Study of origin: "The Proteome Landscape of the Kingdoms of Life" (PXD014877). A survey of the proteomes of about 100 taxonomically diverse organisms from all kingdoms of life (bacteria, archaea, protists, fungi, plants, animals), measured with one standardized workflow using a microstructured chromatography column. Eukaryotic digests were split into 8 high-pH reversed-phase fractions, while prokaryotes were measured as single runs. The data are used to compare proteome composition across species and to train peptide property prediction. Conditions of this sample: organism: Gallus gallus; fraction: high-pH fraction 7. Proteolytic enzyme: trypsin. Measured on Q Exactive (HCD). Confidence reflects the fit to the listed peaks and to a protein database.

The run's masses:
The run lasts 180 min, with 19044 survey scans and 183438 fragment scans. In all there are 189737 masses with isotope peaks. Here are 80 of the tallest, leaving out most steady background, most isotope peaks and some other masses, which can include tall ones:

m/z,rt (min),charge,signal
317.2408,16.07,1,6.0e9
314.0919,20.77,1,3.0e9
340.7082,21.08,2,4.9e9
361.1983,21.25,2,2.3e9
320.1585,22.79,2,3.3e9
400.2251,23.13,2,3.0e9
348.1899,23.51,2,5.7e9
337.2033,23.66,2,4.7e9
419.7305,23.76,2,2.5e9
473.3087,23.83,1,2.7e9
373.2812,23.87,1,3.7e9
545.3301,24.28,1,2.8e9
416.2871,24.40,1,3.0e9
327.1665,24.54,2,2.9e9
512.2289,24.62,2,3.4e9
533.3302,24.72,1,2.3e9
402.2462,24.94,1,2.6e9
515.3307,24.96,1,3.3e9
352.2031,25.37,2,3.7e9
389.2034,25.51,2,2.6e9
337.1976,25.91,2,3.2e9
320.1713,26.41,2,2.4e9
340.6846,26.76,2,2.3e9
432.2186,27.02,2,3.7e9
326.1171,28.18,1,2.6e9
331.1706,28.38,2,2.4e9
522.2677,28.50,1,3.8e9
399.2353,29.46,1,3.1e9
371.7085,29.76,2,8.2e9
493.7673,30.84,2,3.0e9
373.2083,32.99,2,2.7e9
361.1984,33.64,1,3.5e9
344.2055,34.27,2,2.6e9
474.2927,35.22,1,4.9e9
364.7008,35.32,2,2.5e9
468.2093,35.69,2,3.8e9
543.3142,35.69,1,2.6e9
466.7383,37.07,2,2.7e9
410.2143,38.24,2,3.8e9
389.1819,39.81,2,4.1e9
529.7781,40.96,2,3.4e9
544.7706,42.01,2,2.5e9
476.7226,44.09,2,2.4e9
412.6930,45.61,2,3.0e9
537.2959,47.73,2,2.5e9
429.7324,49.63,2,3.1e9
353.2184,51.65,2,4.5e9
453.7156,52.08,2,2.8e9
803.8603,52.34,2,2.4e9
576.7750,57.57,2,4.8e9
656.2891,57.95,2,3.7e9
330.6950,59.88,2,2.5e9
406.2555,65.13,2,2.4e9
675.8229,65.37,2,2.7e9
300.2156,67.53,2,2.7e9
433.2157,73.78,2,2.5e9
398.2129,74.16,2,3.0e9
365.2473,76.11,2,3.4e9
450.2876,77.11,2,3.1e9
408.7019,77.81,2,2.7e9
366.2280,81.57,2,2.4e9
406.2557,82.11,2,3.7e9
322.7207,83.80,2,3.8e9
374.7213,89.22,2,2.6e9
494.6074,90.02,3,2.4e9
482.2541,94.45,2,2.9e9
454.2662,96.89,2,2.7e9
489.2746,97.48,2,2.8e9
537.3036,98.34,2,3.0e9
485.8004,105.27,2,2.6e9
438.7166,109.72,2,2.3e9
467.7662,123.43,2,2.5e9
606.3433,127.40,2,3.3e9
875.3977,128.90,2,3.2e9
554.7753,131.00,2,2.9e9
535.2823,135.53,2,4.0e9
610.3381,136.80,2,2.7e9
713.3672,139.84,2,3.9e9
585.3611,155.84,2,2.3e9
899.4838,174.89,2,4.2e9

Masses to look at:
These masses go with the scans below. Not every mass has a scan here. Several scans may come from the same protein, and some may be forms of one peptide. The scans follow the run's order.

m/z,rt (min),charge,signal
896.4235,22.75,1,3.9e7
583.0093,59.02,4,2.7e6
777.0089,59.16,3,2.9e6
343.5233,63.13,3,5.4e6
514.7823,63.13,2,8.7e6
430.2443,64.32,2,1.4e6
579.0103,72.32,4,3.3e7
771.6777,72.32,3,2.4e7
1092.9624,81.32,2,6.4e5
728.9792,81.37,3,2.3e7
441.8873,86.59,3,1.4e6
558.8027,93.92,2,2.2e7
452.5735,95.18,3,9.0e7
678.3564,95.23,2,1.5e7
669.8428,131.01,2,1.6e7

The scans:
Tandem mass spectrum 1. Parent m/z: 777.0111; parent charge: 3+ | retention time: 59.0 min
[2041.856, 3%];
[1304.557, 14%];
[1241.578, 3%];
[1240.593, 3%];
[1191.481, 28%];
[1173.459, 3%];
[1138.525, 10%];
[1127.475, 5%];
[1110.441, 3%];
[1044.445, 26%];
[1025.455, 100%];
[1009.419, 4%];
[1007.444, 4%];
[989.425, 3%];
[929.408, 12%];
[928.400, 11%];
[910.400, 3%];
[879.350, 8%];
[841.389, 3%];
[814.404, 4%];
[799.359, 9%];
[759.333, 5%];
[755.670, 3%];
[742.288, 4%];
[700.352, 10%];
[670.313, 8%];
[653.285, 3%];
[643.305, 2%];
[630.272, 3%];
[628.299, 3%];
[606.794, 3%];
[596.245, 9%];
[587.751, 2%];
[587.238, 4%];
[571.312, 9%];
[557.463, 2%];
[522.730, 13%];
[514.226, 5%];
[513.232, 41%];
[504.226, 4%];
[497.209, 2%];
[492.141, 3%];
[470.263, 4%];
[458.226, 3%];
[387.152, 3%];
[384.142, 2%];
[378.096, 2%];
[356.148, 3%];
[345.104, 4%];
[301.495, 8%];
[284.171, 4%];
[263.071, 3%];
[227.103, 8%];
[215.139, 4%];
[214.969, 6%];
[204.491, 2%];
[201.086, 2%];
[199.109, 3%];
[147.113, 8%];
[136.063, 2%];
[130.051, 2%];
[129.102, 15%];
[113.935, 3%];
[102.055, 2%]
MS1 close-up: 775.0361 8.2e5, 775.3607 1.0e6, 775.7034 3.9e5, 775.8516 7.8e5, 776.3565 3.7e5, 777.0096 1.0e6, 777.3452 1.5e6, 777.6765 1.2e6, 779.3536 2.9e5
Sequence: KAEELENDDM[Oxidation]LPEEQEEHK (prob. 0.99)
Protein: E3 SUMO-protein ligase RanBP2 (LOC776067, A0A8V0YKW9)
Peak labels: 102.055 (immonium E); 129.102 (y1-H2O); 147.113 (y1); 199.109 (int(PE-CO)); 201.086 (int(AE)); 227.103 (int(PE)); 263.071 (int(DM[Oxidation])); 284.171 (y2); 345.104 (int(NDD)); 356.148 (int(PEE)); 378.096 (int(DDM[Oxidation])); 387.152 (int(EEQ)); 458.226 (b4); 492.141 (int(NDDM[Oxidation])); 504.226 (y8-H2O++); 513.232 (y8++); 522.730 (b9++); 571.312 (b5); 587.238 (b10-H2O++); 596.245 (b10++); 653.285 (y5-NH3); 670.313 (y5); 700.352 (b6); 742.288 (int(PEEQEE)); 799.359 (y6); 814.404 (b7); 910.400 (y7-H2O); 928.400 (y7); 929.408 (b8); 1007.444 (y8-H2O); 1025.455 (y8); 1044.445 (b9); 1138.525 (y9); 1173.459 (b10-H2O); 1191.481 (b10); 1304.557 (b11)

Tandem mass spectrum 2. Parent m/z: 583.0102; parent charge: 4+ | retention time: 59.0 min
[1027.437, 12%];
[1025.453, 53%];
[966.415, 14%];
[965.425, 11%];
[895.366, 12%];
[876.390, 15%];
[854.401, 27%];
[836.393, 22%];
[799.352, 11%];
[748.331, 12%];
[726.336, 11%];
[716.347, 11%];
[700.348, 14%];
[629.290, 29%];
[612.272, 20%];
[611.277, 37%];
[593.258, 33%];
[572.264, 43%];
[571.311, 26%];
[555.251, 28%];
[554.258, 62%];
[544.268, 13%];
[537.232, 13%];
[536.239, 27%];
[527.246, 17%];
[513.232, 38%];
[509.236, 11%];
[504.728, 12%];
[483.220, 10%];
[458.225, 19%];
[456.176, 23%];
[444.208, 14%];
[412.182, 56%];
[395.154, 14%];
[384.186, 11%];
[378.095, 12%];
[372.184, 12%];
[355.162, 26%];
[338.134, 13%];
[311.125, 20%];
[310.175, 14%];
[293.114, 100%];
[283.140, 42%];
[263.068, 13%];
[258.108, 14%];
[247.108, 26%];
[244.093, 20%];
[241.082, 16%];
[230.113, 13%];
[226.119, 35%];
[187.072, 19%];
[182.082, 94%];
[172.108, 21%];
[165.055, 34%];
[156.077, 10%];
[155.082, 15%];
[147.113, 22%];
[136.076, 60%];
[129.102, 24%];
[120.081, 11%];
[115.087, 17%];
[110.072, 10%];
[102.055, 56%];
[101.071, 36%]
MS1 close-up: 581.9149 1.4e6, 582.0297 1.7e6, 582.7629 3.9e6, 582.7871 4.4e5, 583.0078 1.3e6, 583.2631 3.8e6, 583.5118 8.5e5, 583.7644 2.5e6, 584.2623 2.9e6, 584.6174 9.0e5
Same neutral mass as scan 1, at another charge and at about the same time. Recurring here: that scan's b4, b5, b6, y1, y6, y8 and y8++.
Sequence: KAEELENDDM[Oxidation]LPEEQEEHK (prob. 0.90)
Protein: E3 SUMO-protein ligase RanBP2 (LOC776067, A0A8V0YKW9)
Peak labels: 101.071 (immonium Q); 102.055 (immonium E); 110.072 (immonium H); 129.102 (y1-H2O); 147.113 (y1); 458.225 (b4); 513.232 (y8++); 571.311 (b5); 700.348 (b6); 799.352 (y6); 1025.453 (y8); 1027.437 (b9-NH3)

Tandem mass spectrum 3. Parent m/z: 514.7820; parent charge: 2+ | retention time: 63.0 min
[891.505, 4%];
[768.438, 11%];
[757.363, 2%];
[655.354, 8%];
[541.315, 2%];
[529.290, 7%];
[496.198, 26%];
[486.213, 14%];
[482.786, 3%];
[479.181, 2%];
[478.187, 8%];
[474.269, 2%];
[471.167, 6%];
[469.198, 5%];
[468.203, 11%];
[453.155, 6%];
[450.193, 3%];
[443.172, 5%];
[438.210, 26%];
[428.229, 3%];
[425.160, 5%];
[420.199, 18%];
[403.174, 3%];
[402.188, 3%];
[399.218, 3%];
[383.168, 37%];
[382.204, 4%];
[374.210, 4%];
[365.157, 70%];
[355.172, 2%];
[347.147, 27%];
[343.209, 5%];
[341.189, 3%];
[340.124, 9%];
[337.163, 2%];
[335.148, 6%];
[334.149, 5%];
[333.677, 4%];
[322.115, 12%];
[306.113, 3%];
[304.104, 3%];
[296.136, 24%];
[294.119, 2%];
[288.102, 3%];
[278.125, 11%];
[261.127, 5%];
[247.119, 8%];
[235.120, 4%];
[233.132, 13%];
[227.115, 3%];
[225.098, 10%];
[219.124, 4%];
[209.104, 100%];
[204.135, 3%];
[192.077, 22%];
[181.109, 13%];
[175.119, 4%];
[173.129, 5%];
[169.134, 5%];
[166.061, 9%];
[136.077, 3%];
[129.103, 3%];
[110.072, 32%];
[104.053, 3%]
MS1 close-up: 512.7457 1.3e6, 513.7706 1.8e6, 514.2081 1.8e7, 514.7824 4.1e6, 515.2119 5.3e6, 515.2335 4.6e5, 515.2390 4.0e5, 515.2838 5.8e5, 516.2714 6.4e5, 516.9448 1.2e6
Sequence: M[Oxidation]LLNLSHGK (prob. 0.85)
Protein: E3 SUMO-protein ligase RanBP2 (LOC776067, A0A8V0YKW9)
Peak labels: 104.053 (immonium M); 110.072 (immonium H); 129.103 (y1-H2O); 204.135 (y2); 233.132 (a2); 261.127 (b2); 341.189 (y3); 374.210 (b3); 428.229 (y4); 482.786 (parent-CH4SO++); 541.315 (y5); 655.354 (y6); 768.438 (y7)

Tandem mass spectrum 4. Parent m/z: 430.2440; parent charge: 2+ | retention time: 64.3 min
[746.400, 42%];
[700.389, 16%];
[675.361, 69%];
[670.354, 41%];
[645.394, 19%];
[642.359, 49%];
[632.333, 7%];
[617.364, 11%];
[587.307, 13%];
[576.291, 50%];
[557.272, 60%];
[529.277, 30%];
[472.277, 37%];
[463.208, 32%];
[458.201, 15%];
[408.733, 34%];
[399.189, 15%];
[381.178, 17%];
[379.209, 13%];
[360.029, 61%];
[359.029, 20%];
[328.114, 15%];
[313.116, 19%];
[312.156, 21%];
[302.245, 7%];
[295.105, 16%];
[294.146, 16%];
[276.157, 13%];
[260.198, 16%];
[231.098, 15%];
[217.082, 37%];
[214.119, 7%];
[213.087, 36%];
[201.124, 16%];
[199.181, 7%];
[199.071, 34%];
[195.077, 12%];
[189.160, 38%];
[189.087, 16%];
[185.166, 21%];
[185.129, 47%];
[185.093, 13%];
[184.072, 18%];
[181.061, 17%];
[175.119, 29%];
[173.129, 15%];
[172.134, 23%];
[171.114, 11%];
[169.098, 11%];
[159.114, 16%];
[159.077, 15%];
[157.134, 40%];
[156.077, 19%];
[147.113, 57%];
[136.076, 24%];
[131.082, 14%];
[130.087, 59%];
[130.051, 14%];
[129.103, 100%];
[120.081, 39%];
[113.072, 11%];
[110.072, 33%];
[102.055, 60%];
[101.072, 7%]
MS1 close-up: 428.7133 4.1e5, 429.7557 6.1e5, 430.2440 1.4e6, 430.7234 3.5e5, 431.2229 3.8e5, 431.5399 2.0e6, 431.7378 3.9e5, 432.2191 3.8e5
Sequence: LAVLC[Carbamidomethyl]QR (prob. 0.98)
Protein: E3 SUMO-protein ligase RanBP2 (LOC776067, A0A8V0YKW9)
Peak labels: 101.072 (immonium Q); 157.134 (a2); 175.119 (y1); 185.129 (b2); 463.208 (y3); 576.291 (y4); 675.361 (y5); 746.400 (y6)

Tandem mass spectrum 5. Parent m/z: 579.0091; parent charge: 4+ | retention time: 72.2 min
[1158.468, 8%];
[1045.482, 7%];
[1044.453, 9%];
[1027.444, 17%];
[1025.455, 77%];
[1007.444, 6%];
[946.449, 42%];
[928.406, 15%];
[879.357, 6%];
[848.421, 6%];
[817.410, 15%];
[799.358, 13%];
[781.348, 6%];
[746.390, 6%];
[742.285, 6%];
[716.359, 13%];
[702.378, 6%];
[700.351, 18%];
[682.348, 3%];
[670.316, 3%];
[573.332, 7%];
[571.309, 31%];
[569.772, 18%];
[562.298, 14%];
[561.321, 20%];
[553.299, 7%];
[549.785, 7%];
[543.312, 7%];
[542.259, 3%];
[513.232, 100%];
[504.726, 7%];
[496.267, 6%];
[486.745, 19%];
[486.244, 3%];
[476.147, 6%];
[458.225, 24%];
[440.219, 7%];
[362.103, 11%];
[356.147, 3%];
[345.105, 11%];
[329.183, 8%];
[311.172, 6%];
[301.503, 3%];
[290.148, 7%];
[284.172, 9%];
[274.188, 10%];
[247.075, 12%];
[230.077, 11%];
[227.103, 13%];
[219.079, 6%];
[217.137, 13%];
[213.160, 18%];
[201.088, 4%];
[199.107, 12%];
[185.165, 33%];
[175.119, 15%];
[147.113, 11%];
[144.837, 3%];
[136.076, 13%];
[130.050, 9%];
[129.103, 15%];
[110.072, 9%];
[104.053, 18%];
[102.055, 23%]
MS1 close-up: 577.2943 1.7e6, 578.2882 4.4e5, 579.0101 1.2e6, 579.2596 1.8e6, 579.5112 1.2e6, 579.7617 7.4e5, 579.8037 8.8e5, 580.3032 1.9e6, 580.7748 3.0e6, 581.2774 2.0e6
Relative to scan 1, this peptide measures about 16.00 Da lighter. The peaks in common include scan 1's b9, y1, y2, y5, y6, y7, y8 and y8++.
Sequence: KAEELENDDMLPEEQEEHK (prob. 0.99)
Protein: E3 SUMO-protein ligase RanBP2 (LOC776067, A0A8V0YKW9)
Peak labels: 102.055 (immonium E); 104.053 (immonium M); 110.072 (immonium H); 129.103 (y1-H2O); 147.113 (y1); 199.107 (int(PE-CO)); 201.088 (int(AE)); 219.079 (int(DM-CO)); 227.103 (int(PE)); 230.077 (int(ND)); 247.075 (int(DM)); 284.172 (y2); 311.172 (b3-H2O); 329.183 (b3); 345.105 (int(NDD)); 356.147 (int(PEE)); 362.103 (int(DDM)); 440.219 (b4-H2O); 458.225 (b4); 476.147 (int(NDDM)); 513.232 (y8++); 542.259 (y4); 543.312 (a5); 553.299 (b5-H2O); 569.772 (y9++); 571.309 (b5); 670.316 (y5); 700.351 (b6); 742.285 (int(PEEQEE)); 781.348 (y6-H2O); 799.358 (y6); 928.406 (y7); 1007.444 (y8-H2O); 1025.455 (y8); 1044.453 (b9); 1158.468 (b10-NH3)

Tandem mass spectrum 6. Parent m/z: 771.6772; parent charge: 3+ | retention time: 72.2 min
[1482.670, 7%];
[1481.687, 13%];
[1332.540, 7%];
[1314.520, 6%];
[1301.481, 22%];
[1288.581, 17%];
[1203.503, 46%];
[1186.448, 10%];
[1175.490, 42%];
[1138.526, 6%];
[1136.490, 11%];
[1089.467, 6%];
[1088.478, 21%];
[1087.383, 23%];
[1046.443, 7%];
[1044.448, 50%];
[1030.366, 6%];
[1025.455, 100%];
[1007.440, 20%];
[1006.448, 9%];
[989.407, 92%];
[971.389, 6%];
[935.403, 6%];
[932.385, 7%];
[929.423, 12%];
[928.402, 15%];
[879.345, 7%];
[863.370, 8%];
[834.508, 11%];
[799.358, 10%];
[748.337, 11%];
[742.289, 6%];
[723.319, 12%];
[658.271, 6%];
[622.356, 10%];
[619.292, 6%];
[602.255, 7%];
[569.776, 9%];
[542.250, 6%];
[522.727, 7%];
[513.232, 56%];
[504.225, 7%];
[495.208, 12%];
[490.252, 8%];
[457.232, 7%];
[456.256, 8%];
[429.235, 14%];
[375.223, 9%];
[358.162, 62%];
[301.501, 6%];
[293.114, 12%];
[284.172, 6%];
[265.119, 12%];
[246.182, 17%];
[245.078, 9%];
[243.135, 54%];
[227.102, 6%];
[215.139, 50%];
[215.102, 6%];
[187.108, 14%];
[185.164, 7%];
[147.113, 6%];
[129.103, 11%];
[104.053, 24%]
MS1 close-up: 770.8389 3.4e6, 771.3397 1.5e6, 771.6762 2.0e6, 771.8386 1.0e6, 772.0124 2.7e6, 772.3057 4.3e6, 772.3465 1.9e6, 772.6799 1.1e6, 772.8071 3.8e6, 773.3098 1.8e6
The same neutral mass as scan 5, in a different charge state and at about the same time. The peaks in common include that scan's b9, y1, y2, y6, y7, y8, y8++ and y9++.
Sequence: KAEELENDDMLPEEQEEHK (prob. 0.99)
Protein: E3 SUMO-protein ligase RanBP2 (LOC776067, A0A8V0YKW9)
Peak labels: 104.053 (immonium M); 129.103 (y1-H2O); 147.113 (y1); 284.172 (y2); 504.225 (y8-H2O++); 513.232 (y8++); 522.727 (b9++); 569.776 (y9++); 742.289 (int(PEEQEE)); 799.358 (y6); 928.402 (y7); 929.423 (b8); 1007.440 (y8-H2O); 1025.455 (y8); 1044.448 (b9); 1138.526 (y9); 1175.490 (b10); 1288.581 (b11)

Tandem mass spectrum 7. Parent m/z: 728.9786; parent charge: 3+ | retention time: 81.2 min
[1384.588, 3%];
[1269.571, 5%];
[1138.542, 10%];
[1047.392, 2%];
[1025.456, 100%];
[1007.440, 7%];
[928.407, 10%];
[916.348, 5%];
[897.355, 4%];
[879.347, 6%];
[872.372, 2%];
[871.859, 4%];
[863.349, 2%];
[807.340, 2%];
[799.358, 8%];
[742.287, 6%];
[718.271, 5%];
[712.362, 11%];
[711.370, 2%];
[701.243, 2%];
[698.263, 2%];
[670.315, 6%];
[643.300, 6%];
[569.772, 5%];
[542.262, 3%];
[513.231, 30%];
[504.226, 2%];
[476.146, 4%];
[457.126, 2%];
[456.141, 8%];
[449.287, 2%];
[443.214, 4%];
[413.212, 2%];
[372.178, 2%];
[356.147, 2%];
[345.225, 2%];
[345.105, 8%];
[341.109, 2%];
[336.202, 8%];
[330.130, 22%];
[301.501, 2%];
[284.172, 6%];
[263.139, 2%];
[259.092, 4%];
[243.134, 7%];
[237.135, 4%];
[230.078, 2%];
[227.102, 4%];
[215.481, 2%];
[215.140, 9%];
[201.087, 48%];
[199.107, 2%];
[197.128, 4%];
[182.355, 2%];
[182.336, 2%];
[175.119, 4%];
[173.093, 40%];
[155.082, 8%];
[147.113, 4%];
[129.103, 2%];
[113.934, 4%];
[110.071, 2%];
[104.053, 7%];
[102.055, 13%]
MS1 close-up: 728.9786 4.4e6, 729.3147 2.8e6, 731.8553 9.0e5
Relative to scan 5, the neutral mass is about 128.09 Da lighter. Recurring here: scan 5's y2, y4, y5, y6, y7, y8, y8++ and y9++. Moved by the same mass: that scan's b3 to 201.087 (b2 here), b4 to 330.130 (b3 here), b5 to 443.214 (b4 here), b9 to 916.348 (b8 here).
Sequence: AEELENDDMLPEEQEEHK (prob. 0.99)
Protein: E3 SUMO-protein ligase RanBP2 (LOC776067, A0A8V0YKW9)
Peak labels: 102.055 (immonium E); 104.053 (immonium M); 110.071 (immonium H); 129.103 (y1-H2O); 147.113 (y1); 173.093 (a2); 199.107 (int(PE-CO)); 201.087 (b2); 215.140 (int(EL-CO)); 227.102 (int(PE)); 230.078 (int(ND)); 243.134 (int(EL)); 259.092 (int(EE)); 284.172 (y2); 330.130 (b3); 345.105 (int(NDD)); 356.147 (int(PEE)); 372.178 (int(EEL)); 413.212 (y3); 443.214 (b4); 476.146 (int(NDDM)); 504.226 (y8-H2O++); 513.231 (y8++); 542.262 (y4); 569.772 (y9++); 670.315 (y5); 742.287 (int(PEEQEE)); 799.358 (y6); 807.340 (y13++); 863.349 (y14-NH3++); 871.859 (y14++); 916.348 (b8); 928.407 (y7); 1007.440 (y8-H2O); 1025.456 (y8); 1047.392 (b9); 1138.542 (y9); 1269.571 (y10); 1384.588 (y11)

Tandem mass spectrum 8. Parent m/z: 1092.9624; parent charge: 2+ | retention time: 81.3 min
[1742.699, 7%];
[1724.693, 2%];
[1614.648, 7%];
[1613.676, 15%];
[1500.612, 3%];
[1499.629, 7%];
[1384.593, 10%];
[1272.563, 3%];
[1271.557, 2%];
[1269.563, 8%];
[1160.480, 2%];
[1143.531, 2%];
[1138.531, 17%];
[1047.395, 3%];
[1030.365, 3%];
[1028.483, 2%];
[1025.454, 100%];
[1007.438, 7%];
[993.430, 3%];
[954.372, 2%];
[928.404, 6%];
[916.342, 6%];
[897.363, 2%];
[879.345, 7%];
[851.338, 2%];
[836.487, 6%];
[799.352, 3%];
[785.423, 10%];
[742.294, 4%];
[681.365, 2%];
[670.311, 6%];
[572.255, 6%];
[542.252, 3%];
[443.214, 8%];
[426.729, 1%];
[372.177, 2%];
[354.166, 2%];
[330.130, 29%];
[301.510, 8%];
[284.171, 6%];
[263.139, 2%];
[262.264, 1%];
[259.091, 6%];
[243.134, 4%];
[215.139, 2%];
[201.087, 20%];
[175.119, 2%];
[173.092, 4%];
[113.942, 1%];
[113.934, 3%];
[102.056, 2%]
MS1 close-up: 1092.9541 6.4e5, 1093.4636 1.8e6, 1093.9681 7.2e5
The same neutral mass as scan 7, in a different charge state and at about the same time. The peaks in common include scan 7's y4, y5, y6, y7, y8, y9, y10 and y11.
Sequence: AEELENDDMLPEEQEEHK (prob. 0.99)
Protein: E3 SUMO-protein ligase RanBP2 (LOC776067, A0A8V0YKW9)
Peak labels: 102.056 (immonium E); 173.092 (a2); 201.087 (b2); 215.139 (int(EL-CO)); 243.134 (int(EL)); 259.091 (int(EE)); 284.171 (y2); 330.130 (b3); 354.166 (int(EEL-H2O)); 372.177 (int(EEL)); 443.214 (b4); 542.252 (y4); 572.255 (b5); 670.311 (y5); 799.352 (y6); 916.342 (b8); 928.404 (y7); 1007.438 (y8-H2O); 1025.454 (y8); 1030.365 (b9-NH3); 1047.395 (b9); 1138.531 (y9); 1160.480 (b10); 1269.563 (y10); 1384.593 (y11); 1499.629 (y12); 1613.676 (y13); 1724.693 (y14-H2O); 1742.699 (y14)

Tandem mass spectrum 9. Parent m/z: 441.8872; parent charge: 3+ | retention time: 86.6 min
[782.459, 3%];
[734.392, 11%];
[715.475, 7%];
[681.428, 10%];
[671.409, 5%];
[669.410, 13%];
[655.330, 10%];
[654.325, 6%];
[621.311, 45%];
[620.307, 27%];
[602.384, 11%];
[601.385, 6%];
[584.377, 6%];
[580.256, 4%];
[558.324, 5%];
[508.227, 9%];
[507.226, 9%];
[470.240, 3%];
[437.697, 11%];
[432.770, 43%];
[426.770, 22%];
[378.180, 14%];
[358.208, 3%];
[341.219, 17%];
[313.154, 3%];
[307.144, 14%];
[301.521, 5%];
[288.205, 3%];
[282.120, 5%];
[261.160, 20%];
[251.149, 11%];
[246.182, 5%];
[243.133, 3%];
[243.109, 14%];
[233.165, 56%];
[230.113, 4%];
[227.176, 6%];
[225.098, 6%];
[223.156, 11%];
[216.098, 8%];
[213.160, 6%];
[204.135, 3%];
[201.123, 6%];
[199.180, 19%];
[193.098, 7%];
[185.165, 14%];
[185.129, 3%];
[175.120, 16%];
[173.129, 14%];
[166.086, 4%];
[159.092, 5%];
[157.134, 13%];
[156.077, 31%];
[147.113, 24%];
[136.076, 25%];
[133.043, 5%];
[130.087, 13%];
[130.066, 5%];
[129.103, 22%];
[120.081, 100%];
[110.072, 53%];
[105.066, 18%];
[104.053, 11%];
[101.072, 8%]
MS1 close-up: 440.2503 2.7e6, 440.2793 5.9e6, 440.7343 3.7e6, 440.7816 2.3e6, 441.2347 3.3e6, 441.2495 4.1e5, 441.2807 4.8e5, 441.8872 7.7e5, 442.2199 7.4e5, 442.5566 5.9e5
Sequence: SQSGHMLLNLSH (prob. 0.35)
Protein: E3 SUMO-protein ligase RanBP2 (LOC776067, A0A8V0YKW9), if the peptide is right
Peak labels: 101.072 (immonium Q); 104.053 (immonium M); 110.072 (immonium H); 156.077 (y1); 216.098 (b2); 225.098 (y2-H2O); 243.109 (y2); 470.240 (y4)

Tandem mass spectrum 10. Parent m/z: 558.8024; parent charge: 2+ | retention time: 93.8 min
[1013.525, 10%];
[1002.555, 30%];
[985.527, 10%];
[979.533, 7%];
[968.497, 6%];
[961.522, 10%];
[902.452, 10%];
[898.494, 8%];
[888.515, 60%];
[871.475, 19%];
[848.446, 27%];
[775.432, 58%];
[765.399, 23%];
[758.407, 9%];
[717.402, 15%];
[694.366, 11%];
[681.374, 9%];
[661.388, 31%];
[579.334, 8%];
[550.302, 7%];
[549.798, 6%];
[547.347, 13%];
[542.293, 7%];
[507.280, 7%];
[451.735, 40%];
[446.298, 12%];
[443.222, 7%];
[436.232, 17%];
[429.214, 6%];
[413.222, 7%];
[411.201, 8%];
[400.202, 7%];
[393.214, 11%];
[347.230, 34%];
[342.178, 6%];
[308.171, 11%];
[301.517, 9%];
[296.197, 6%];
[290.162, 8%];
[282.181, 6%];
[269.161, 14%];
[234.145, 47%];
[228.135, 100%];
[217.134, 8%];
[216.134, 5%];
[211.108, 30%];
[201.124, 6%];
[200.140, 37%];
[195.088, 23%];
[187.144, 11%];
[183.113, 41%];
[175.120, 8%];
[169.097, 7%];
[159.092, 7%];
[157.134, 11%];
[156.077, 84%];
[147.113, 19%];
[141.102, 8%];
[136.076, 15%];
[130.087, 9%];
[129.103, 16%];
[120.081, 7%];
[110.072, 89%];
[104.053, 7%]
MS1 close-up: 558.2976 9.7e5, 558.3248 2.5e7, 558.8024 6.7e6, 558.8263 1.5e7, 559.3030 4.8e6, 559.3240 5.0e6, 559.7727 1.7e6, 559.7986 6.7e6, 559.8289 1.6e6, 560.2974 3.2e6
Sequence: HGLQPALMIH (prob. 0.99)
Protein: E3 SUMO-protein ligase RanBP2 (LOC776067, A0A8V0YKW9)
Peak labels: 104.053 (immonium M); 110.072 (immonium H); 156.077 (y1); 195.088 (b2); 269.161 (y2); 282.181 (int(PAL)); 290.162 (b3-H2O); 308.171 (b3); 400.202 (y3); 413.222 (int(PALM)); 436.232 (b4); 549.798 (parent-H2O++); 550.302 (parent-H2O++ isotope); 681.374 (y6); 717.402 (b7); 848.446 (b8); 961.522 (b9); 979.533 (y9)

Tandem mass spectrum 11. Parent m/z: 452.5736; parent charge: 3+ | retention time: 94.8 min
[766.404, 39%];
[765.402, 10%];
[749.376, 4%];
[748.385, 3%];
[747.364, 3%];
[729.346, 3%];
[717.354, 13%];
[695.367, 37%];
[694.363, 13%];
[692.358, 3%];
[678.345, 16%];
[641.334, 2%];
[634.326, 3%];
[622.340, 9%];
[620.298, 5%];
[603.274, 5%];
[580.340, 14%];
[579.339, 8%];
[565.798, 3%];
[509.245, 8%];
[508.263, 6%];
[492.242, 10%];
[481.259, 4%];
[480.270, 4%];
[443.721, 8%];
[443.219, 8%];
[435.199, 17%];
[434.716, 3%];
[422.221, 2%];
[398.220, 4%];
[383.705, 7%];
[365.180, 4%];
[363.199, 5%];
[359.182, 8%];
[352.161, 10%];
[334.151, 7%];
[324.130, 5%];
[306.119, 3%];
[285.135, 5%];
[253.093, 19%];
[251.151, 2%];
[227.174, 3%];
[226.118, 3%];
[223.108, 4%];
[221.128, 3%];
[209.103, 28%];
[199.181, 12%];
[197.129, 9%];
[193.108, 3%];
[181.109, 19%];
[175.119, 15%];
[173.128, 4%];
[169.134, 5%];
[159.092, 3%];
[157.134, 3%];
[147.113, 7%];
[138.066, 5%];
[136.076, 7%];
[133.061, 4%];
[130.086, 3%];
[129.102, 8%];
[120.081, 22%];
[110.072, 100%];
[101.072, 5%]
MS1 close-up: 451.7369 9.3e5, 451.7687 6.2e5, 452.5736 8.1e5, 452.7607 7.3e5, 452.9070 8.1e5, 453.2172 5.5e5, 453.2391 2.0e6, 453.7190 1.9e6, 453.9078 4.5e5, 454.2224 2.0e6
Sequence: QLFHLPQETSR (prob. 0.99)
Protein: E3 SUMO-protein ligase RanBP2 (LOC776067, A0A8V0YKW9)
Peak labels: 101.072 (a1); 110.072 (immonium H); 120.081 (immonium F); 175.119 (y1); 359.182 (y6++); 363.199 (y3); 398.220 (int(LFH)); 492.242 (y4); 508.263 (b4-H2O); 603.274 (y5-NH3); 620.298 (y5); 622.340 (b5-NH3); 717.354 (y6)

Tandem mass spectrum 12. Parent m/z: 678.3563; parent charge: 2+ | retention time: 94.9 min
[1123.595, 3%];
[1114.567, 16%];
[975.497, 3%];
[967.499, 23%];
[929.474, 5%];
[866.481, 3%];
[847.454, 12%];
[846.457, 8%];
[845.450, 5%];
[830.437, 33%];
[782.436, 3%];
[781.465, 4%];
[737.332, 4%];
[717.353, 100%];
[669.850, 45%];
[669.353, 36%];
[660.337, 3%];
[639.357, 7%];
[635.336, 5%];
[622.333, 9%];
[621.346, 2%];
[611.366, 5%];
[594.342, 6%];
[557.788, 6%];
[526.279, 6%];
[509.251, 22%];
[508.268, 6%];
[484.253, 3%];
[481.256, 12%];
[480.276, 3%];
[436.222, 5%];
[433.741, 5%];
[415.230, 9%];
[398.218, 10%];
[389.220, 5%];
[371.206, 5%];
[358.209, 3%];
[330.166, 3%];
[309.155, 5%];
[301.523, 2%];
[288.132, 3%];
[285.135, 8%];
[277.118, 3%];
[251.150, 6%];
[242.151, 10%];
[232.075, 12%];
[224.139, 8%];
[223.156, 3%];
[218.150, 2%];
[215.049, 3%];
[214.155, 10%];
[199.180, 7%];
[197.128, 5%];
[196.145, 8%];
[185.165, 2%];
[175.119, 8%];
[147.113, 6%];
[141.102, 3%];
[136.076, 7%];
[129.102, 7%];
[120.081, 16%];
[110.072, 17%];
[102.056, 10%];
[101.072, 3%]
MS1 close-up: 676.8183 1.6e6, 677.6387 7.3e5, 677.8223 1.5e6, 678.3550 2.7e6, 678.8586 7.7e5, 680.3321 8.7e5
Sequence: QLFHLPQETSR (prob. 0.99)
Protein: E3 SUMO-protein ligase RanBP2 (LOC776067, A0A8V0YKW9)
Peak labels: 101.072 (a1); 102.056 (immonium E); 110.072 (immonium H); 120.081 (immonium F); 175.119 (y1); 214.155 (a2); 223.156 (int(HL-CO)); 224.139 (b2-H2O); 242.151 (b2); 251.150 (int(HL)); 285.135 (int(FH)); 371.206 (b3-H2O); 389.220 (b3); 398.218 (int(LFH)); 484.253 (y8++); 508.268 (b4-H2O); 509.251 (b4-NH3); 526.279 (b4); 557.788 (y9++); 611.366 (a5); 622.333 (b5-NH3); 639.357 (b5); 669.353 (parent-H2O++); 669.850 (parent-NH3++); 717.353 (y6); 830.437 (y7); 846.457 (b7-H2O); 847.454 (b7-NH3); 967.499 (y8); 1114.567 (y9)

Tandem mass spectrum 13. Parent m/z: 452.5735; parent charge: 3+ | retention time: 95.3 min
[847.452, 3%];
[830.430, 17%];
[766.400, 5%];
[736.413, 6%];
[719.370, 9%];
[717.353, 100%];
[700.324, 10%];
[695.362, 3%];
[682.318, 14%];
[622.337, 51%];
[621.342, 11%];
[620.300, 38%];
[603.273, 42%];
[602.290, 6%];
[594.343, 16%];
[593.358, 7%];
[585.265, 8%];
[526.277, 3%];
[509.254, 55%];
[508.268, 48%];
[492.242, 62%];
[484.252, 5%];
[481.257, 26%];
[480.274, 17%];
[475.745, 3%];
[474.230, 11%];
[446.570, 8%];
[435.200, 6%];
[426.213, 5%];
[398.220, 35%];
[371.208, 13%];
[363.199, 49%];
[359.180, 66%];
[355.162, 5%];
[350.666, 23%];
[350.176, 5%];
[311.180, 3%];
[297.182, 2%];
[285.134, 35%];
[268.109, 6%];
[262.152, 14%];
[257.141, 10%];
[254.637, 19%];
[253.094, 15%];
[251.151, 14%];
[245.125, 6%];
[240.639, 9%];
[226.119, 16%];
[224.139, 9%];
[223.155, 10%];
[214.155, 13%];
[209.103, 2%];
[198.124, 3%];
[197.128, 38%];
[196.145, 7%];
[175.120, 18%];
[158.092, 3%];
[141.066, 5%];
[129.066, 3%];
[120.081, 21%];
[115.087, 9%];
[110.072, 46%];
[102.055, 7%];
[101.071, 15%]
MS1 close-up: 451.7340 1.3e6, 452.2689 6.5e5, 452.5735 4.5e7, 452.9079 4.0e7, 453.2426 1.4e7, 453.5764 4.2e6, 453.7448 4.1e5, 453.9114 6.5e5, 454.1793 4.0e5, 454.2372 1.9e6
Same precursor as scan 11. Shared peaks include scan 11's y1, y3, y4, y5, y6 and y6++.
Sequence: QLFHLPQETSR (prob. 0.99)
Protein: E3 SUMO-protein ligase RanBP2 (LOC776067, A0A8V0YKW9)
Peak labels: 101.071 (a1); 102.055 (immonium E); 110.072 (immonium H); 120.081 (immonium F); 158.092 (y1-NH3); 175.120 (y1); 198.124 (int(PQ-CO)); 214.155 (a2); 223.155 (int(HL-CO)); 224.139 (b2-H2O); 226.119 (int(PQ)); 245.125 (y2-NH3); 251.151 (int(HL)); 254.637 (b4-H2O++); 257.141 (int(FH-CO)); 262.152 (y2); 285.134 (int(FH)); 311.180 (b5-H2O++); 350.176 (y6-H2O++); 350.666 (y6-NH3++); 355.162 (int(PQE)); 359.180 (y6++); 363.199 (y3); 371.208 (b3-H2O); 398.220 (int(LFH)); 446.570 (parent-H2O+++); 474.230 (y4-H2O); 484.252 (y8++); 492.242 (y4); 508.268 (b4-H2O); 509.254 (b4-NH3); 526.277 (b4); 602.290 (y5-H2O); 603.273 (y5-NH3); 620.300 (y5); 622.337 (b5-NH3); 700.324 (y6-NH3); 717.353 (y6); 736.413 (b6); 830.430 (y7); 847.452 (b7-NH3)

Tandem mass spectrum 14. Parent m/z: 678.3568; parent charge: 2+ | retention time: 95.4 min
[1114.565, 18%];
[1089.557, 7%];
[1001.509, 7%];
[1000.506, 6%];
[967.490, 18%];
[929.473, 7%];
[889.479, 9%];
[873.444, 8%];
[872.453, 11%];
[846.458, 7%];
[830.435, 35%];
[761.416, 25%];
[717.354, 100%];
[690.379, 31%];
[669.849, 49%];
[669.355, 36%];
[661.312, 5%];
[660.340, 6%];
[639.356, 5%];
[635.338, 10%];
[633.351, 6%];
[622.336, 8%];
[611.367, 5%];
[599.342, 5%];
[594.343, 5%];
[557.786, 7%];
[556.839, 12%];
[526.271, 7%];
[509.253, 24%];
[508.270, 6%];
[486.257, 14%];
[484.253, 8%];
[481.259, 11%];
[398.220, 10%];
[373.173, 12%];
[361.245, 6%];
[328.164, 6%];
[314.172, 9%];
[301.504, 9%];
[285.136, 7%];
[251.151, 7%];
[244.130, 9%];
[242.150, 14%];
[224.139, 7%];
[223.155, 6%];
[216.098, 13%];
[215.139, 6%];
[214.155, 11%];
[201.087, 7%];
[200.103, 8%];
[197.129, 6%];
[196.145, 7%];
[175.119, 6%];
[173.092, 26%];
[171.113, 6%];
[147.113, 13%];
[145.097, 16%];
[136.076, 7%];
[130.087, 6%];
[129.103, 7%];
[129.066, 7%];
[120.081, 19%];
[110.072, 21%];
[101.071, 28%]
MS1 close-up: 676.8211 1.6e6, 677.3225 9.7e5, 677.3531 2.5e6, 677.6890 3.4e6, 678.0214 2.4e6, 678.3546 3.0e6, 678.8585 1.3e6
Same neutral mass as scan 13, at another charge and at about the same time. Shared peaks include that scan's y1, y6, y7 and y8++.
Sequence: QLFHLPQETSR (prob. 0.99)
Protein: E3 SUMO-protein ligase RanBP2 (LOC776067, A0A8V0YKW9)
Peak labels: 101.071 (a1); 110.072 (immonium H); 120.081 (immonium F); 175.119 (y1); 214.155 (a2); 223.155 (int(HL-CO)); 224.139 (b2-H2O); 242.150 (b2); 251.151 (int(HL)); 285.136 (int(FH)); 398.220 (int(LFH)); 484.253 (y8++); 508.270 (b4-H2O); 509.253 (b4-NH3); 557.786 (y9++); 611.367 (a5); 622.336 (b5-NH3); 639.356 (b5); 669.355 (parent-H2O++); 669.849 (parent-NH3++); 717.354 (y6); 830.435 (y7); 846.458 (b7-H2O); 967.490 (y8); 1114.565 (y9)
Apparently also in the isolation window: TAAELLQSQAQQAGGSQTLK [z=3] - 147.113 (y1); 173.092 (b2); 244.130 (b3); 361.245 (y3); 373.173 (b4); 486.257 (b5); 599.342 (b6); 690.379 (y7); 761.416 (y8); 889.479 (y9)

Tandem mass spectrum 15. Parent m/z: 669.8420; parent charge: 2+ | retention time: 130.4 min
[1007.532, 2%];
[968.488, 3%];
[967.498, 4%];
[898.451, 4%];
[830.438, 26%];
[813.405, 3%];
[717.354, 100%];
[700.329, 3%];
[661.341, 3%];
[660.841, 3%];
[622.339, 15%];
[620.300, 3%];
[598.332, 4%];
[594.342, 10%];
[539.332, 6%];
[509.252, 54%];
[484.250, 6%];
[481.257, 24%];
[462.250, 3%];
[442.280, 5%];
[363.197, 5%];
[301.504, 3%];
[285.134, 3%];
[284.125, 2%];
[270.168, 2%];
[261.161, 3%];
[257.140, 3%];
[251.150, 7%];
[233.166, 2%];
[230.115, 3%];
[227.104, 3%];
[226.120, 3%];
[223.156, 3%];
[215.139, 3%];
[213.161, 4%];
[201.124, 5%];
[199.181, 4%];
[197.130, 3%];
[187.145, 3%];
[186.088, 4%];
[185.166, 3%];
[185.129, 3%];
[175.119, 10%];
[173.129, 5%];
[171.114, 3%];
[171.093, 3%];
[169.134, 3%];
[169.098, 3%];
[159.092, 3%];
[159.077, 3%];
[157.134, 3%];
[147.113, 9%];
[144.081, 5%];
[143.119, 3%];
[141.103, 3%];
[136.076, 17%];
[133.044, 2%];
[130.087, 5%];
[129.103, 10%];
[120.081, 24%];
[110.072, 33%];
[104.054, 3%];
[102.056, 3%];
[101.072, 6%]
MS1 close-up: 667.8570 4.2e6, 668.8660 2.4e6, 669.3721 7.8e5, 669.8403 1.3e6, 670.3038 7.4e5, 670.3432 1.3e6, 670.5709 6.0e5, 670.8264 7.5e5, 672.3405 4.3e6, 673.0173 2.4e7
Relative to scan 12, this peptide measures about 17.03 Da lighter. Shared peaks include that scan's y1, y6, y7, y8 and y8++. Moved by the same mass: that scan's b4 to 509.252, b5 to 622.339.
Sequence: [Gln->pyro-Glu]-QLFHLPQETSR (prob. 0.99)
Protein: E3 SUMO-protein ligase RanBP2 (LOC776067, A0A8V0YKW9)
Peak labels: 101.072 (immonium Q); 102.056 (immonium E); 110.072 (immonium H); 120.081 (immonium F); 175.119 (y1); 197.130 (a2); 223.156 (int(HL-CO)); 226.120 (int(PQ)); 233.166 (int(LF-CO)); 251.150 (int(HL)); 257.140 (int(FH-CO)); 261.161 (int(LF)); 285.134 (int(FH)); 363.197 (y3); 481.257 (a4); 484.250 (y8++); 509.252 (b4); 594.342 (a5); 620.300 (y5); 622.339 (b5); 660.841 (parent-H2O++); 661.341 (parent-H2O++ isotope); 700.329 (y6-NH3); 717.354 (y6); 813.405 (y7-NH3); 830.438 (y7); 967.498 (y8)

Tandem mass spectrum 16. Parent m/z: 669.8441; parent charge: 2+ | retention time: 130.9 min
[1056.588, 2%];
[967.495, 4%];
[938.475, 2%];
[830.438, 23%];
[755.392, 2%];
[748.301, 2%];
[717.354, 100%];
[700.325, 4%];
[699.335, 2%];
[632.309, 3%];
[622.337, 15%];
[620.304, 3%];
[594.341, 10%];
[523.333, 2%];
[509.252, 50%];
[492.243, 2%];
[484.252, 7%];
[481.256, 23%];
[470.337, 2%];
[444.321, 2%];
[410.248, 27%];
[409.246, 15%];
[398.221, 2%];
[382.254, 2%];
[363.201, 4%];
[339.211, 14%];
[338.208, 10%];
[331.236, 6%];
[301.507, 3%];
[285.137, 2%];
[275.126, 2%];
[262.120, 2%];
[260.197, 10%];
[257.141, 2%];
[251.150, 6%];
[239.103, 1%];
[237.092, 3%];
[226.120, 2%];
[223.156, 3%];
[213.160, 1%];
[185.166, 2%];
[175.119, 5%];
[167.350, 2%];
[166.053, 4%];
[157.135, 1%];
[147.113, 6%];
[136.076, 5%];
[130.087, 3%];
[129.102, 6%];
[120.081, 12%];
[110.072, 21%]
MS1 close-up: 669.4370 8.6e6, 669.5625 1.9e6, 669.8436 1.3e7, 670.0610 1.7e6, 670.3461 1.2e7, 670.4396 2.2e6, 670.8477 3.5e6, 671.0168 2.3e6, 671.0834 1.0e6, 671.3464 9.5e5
Same precursor as scan 15. The peaks in common include that scan's b5, y1, y3, y5, y6, y7, y8 and y8++.
Sequence: [Gln->pyro-Glu]-QLFHLPQETSR (prob. 0.99)
Protein: E3 SUMO-protein ligase RanBP2 (LOC776067, A0A8V0YKW9)
Peak labels: 110.072 (immonium H); 120.081 (immonium F); 175.119 (y1); 223.156 (int(HL-CO)); 226.120 (int(PQ)); 251.150 (int(HL)); 257.141 (int(FH-CO)); 285.137 (int(FH)); 363.201 (y3); 398.221 (int(LFH)); 481.256 (a4); 484.252 (y8++); 492.243 (y4); 509.252 (b4); 594.341 (a5); 620.304 (y5); 622.337 (b5); 700.325 (y6-NH3); 717.354 (y6); 830.438 (y7); 967.495 (y8)

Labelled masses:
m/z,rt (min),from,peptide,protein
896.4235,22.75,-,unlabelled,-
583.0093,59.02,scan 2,KAEELENDDM[Oxidation]LPEEQEEHK,E3 SUMO-protein ligase RanBP2 (A0A8V0YKW9)
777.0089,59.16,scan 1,KAEELENDDM[Oxidation]LPEEQEEHK,E3 SUMO-protein ligase RanBP2 (A0A8V0YKW9)
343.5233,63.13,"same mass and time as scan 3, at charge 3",M[Oxidation]LLNLSHGK,E3 SUMO-protein ligase RanBP2 (A0A8V0YKW9)
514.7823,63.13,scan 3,M[Oxidation]LLNLSHGK,E3 SUMO-protein ligase RanBP2 (A0A8V0YKW9)
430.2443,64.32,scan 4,LAVLC[Carbamidomethyl]QR,E3 SUMO-protein ligase RanBP2 (A0A8V0YKW9)
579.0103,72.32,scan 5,KAEELENDDMLPEEQEEHK,E3 SUMO-protein ligase RanBP2 (A0A8V0YKW9)
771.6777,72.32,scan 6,KAEELENDDMLPEEQEEHK,E3 SUMO-protein ligase RanBP2 (A0A8V0YKW9)
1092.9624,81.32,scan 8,AEELENDDMLPEEQEEHK,E3 SUMO-protein ligase RanBP2 (A0A8V0YKW9)
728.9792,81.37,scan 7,AEELENDDMLPEEQEEHK,E3 SUMO-protein ligase RanBP2 (A0A8V0YKW9)
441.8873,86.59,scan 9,SQSGHMLLNLSH (only a guess),"E3 SUMO-protein ligase RanBP2 (A0A8V0YKW9), if the peptide is right"
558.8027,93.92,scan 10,HGLQPALMIH,E3 SUMO-protein ligase RanBP2 (A0A8V0YKW9)
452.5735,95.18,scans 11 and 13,QLFHLPQETSR,E3 SUMO-protein ligase RanBP2 (A0A8V0YKW9)
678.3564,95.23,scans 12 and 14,QLFHLPQETSR,E3 SUMO-protein ligase RanBP2 (A0A8V0YKW9)
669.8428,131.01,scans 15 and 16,[Gln->pyro-Glu]-QLFHLPQETSR,E3 SUMO-protein ligase RanBP2 (A0A8V0YKW9)

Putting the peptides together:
- Scans 1, 2, 3, 4, 5, 6, 7, 8, 10, 11, 12, 13, 14, 15 and 16: 6 peptides of E3 SUMO-protein ligase RanBP2 (LOC776067, A0A8V0YKW9). These scans cover residues 359-367, 461-471, 569-578 and 684-709 of its 3054 residues. Scan 9 may belong here too.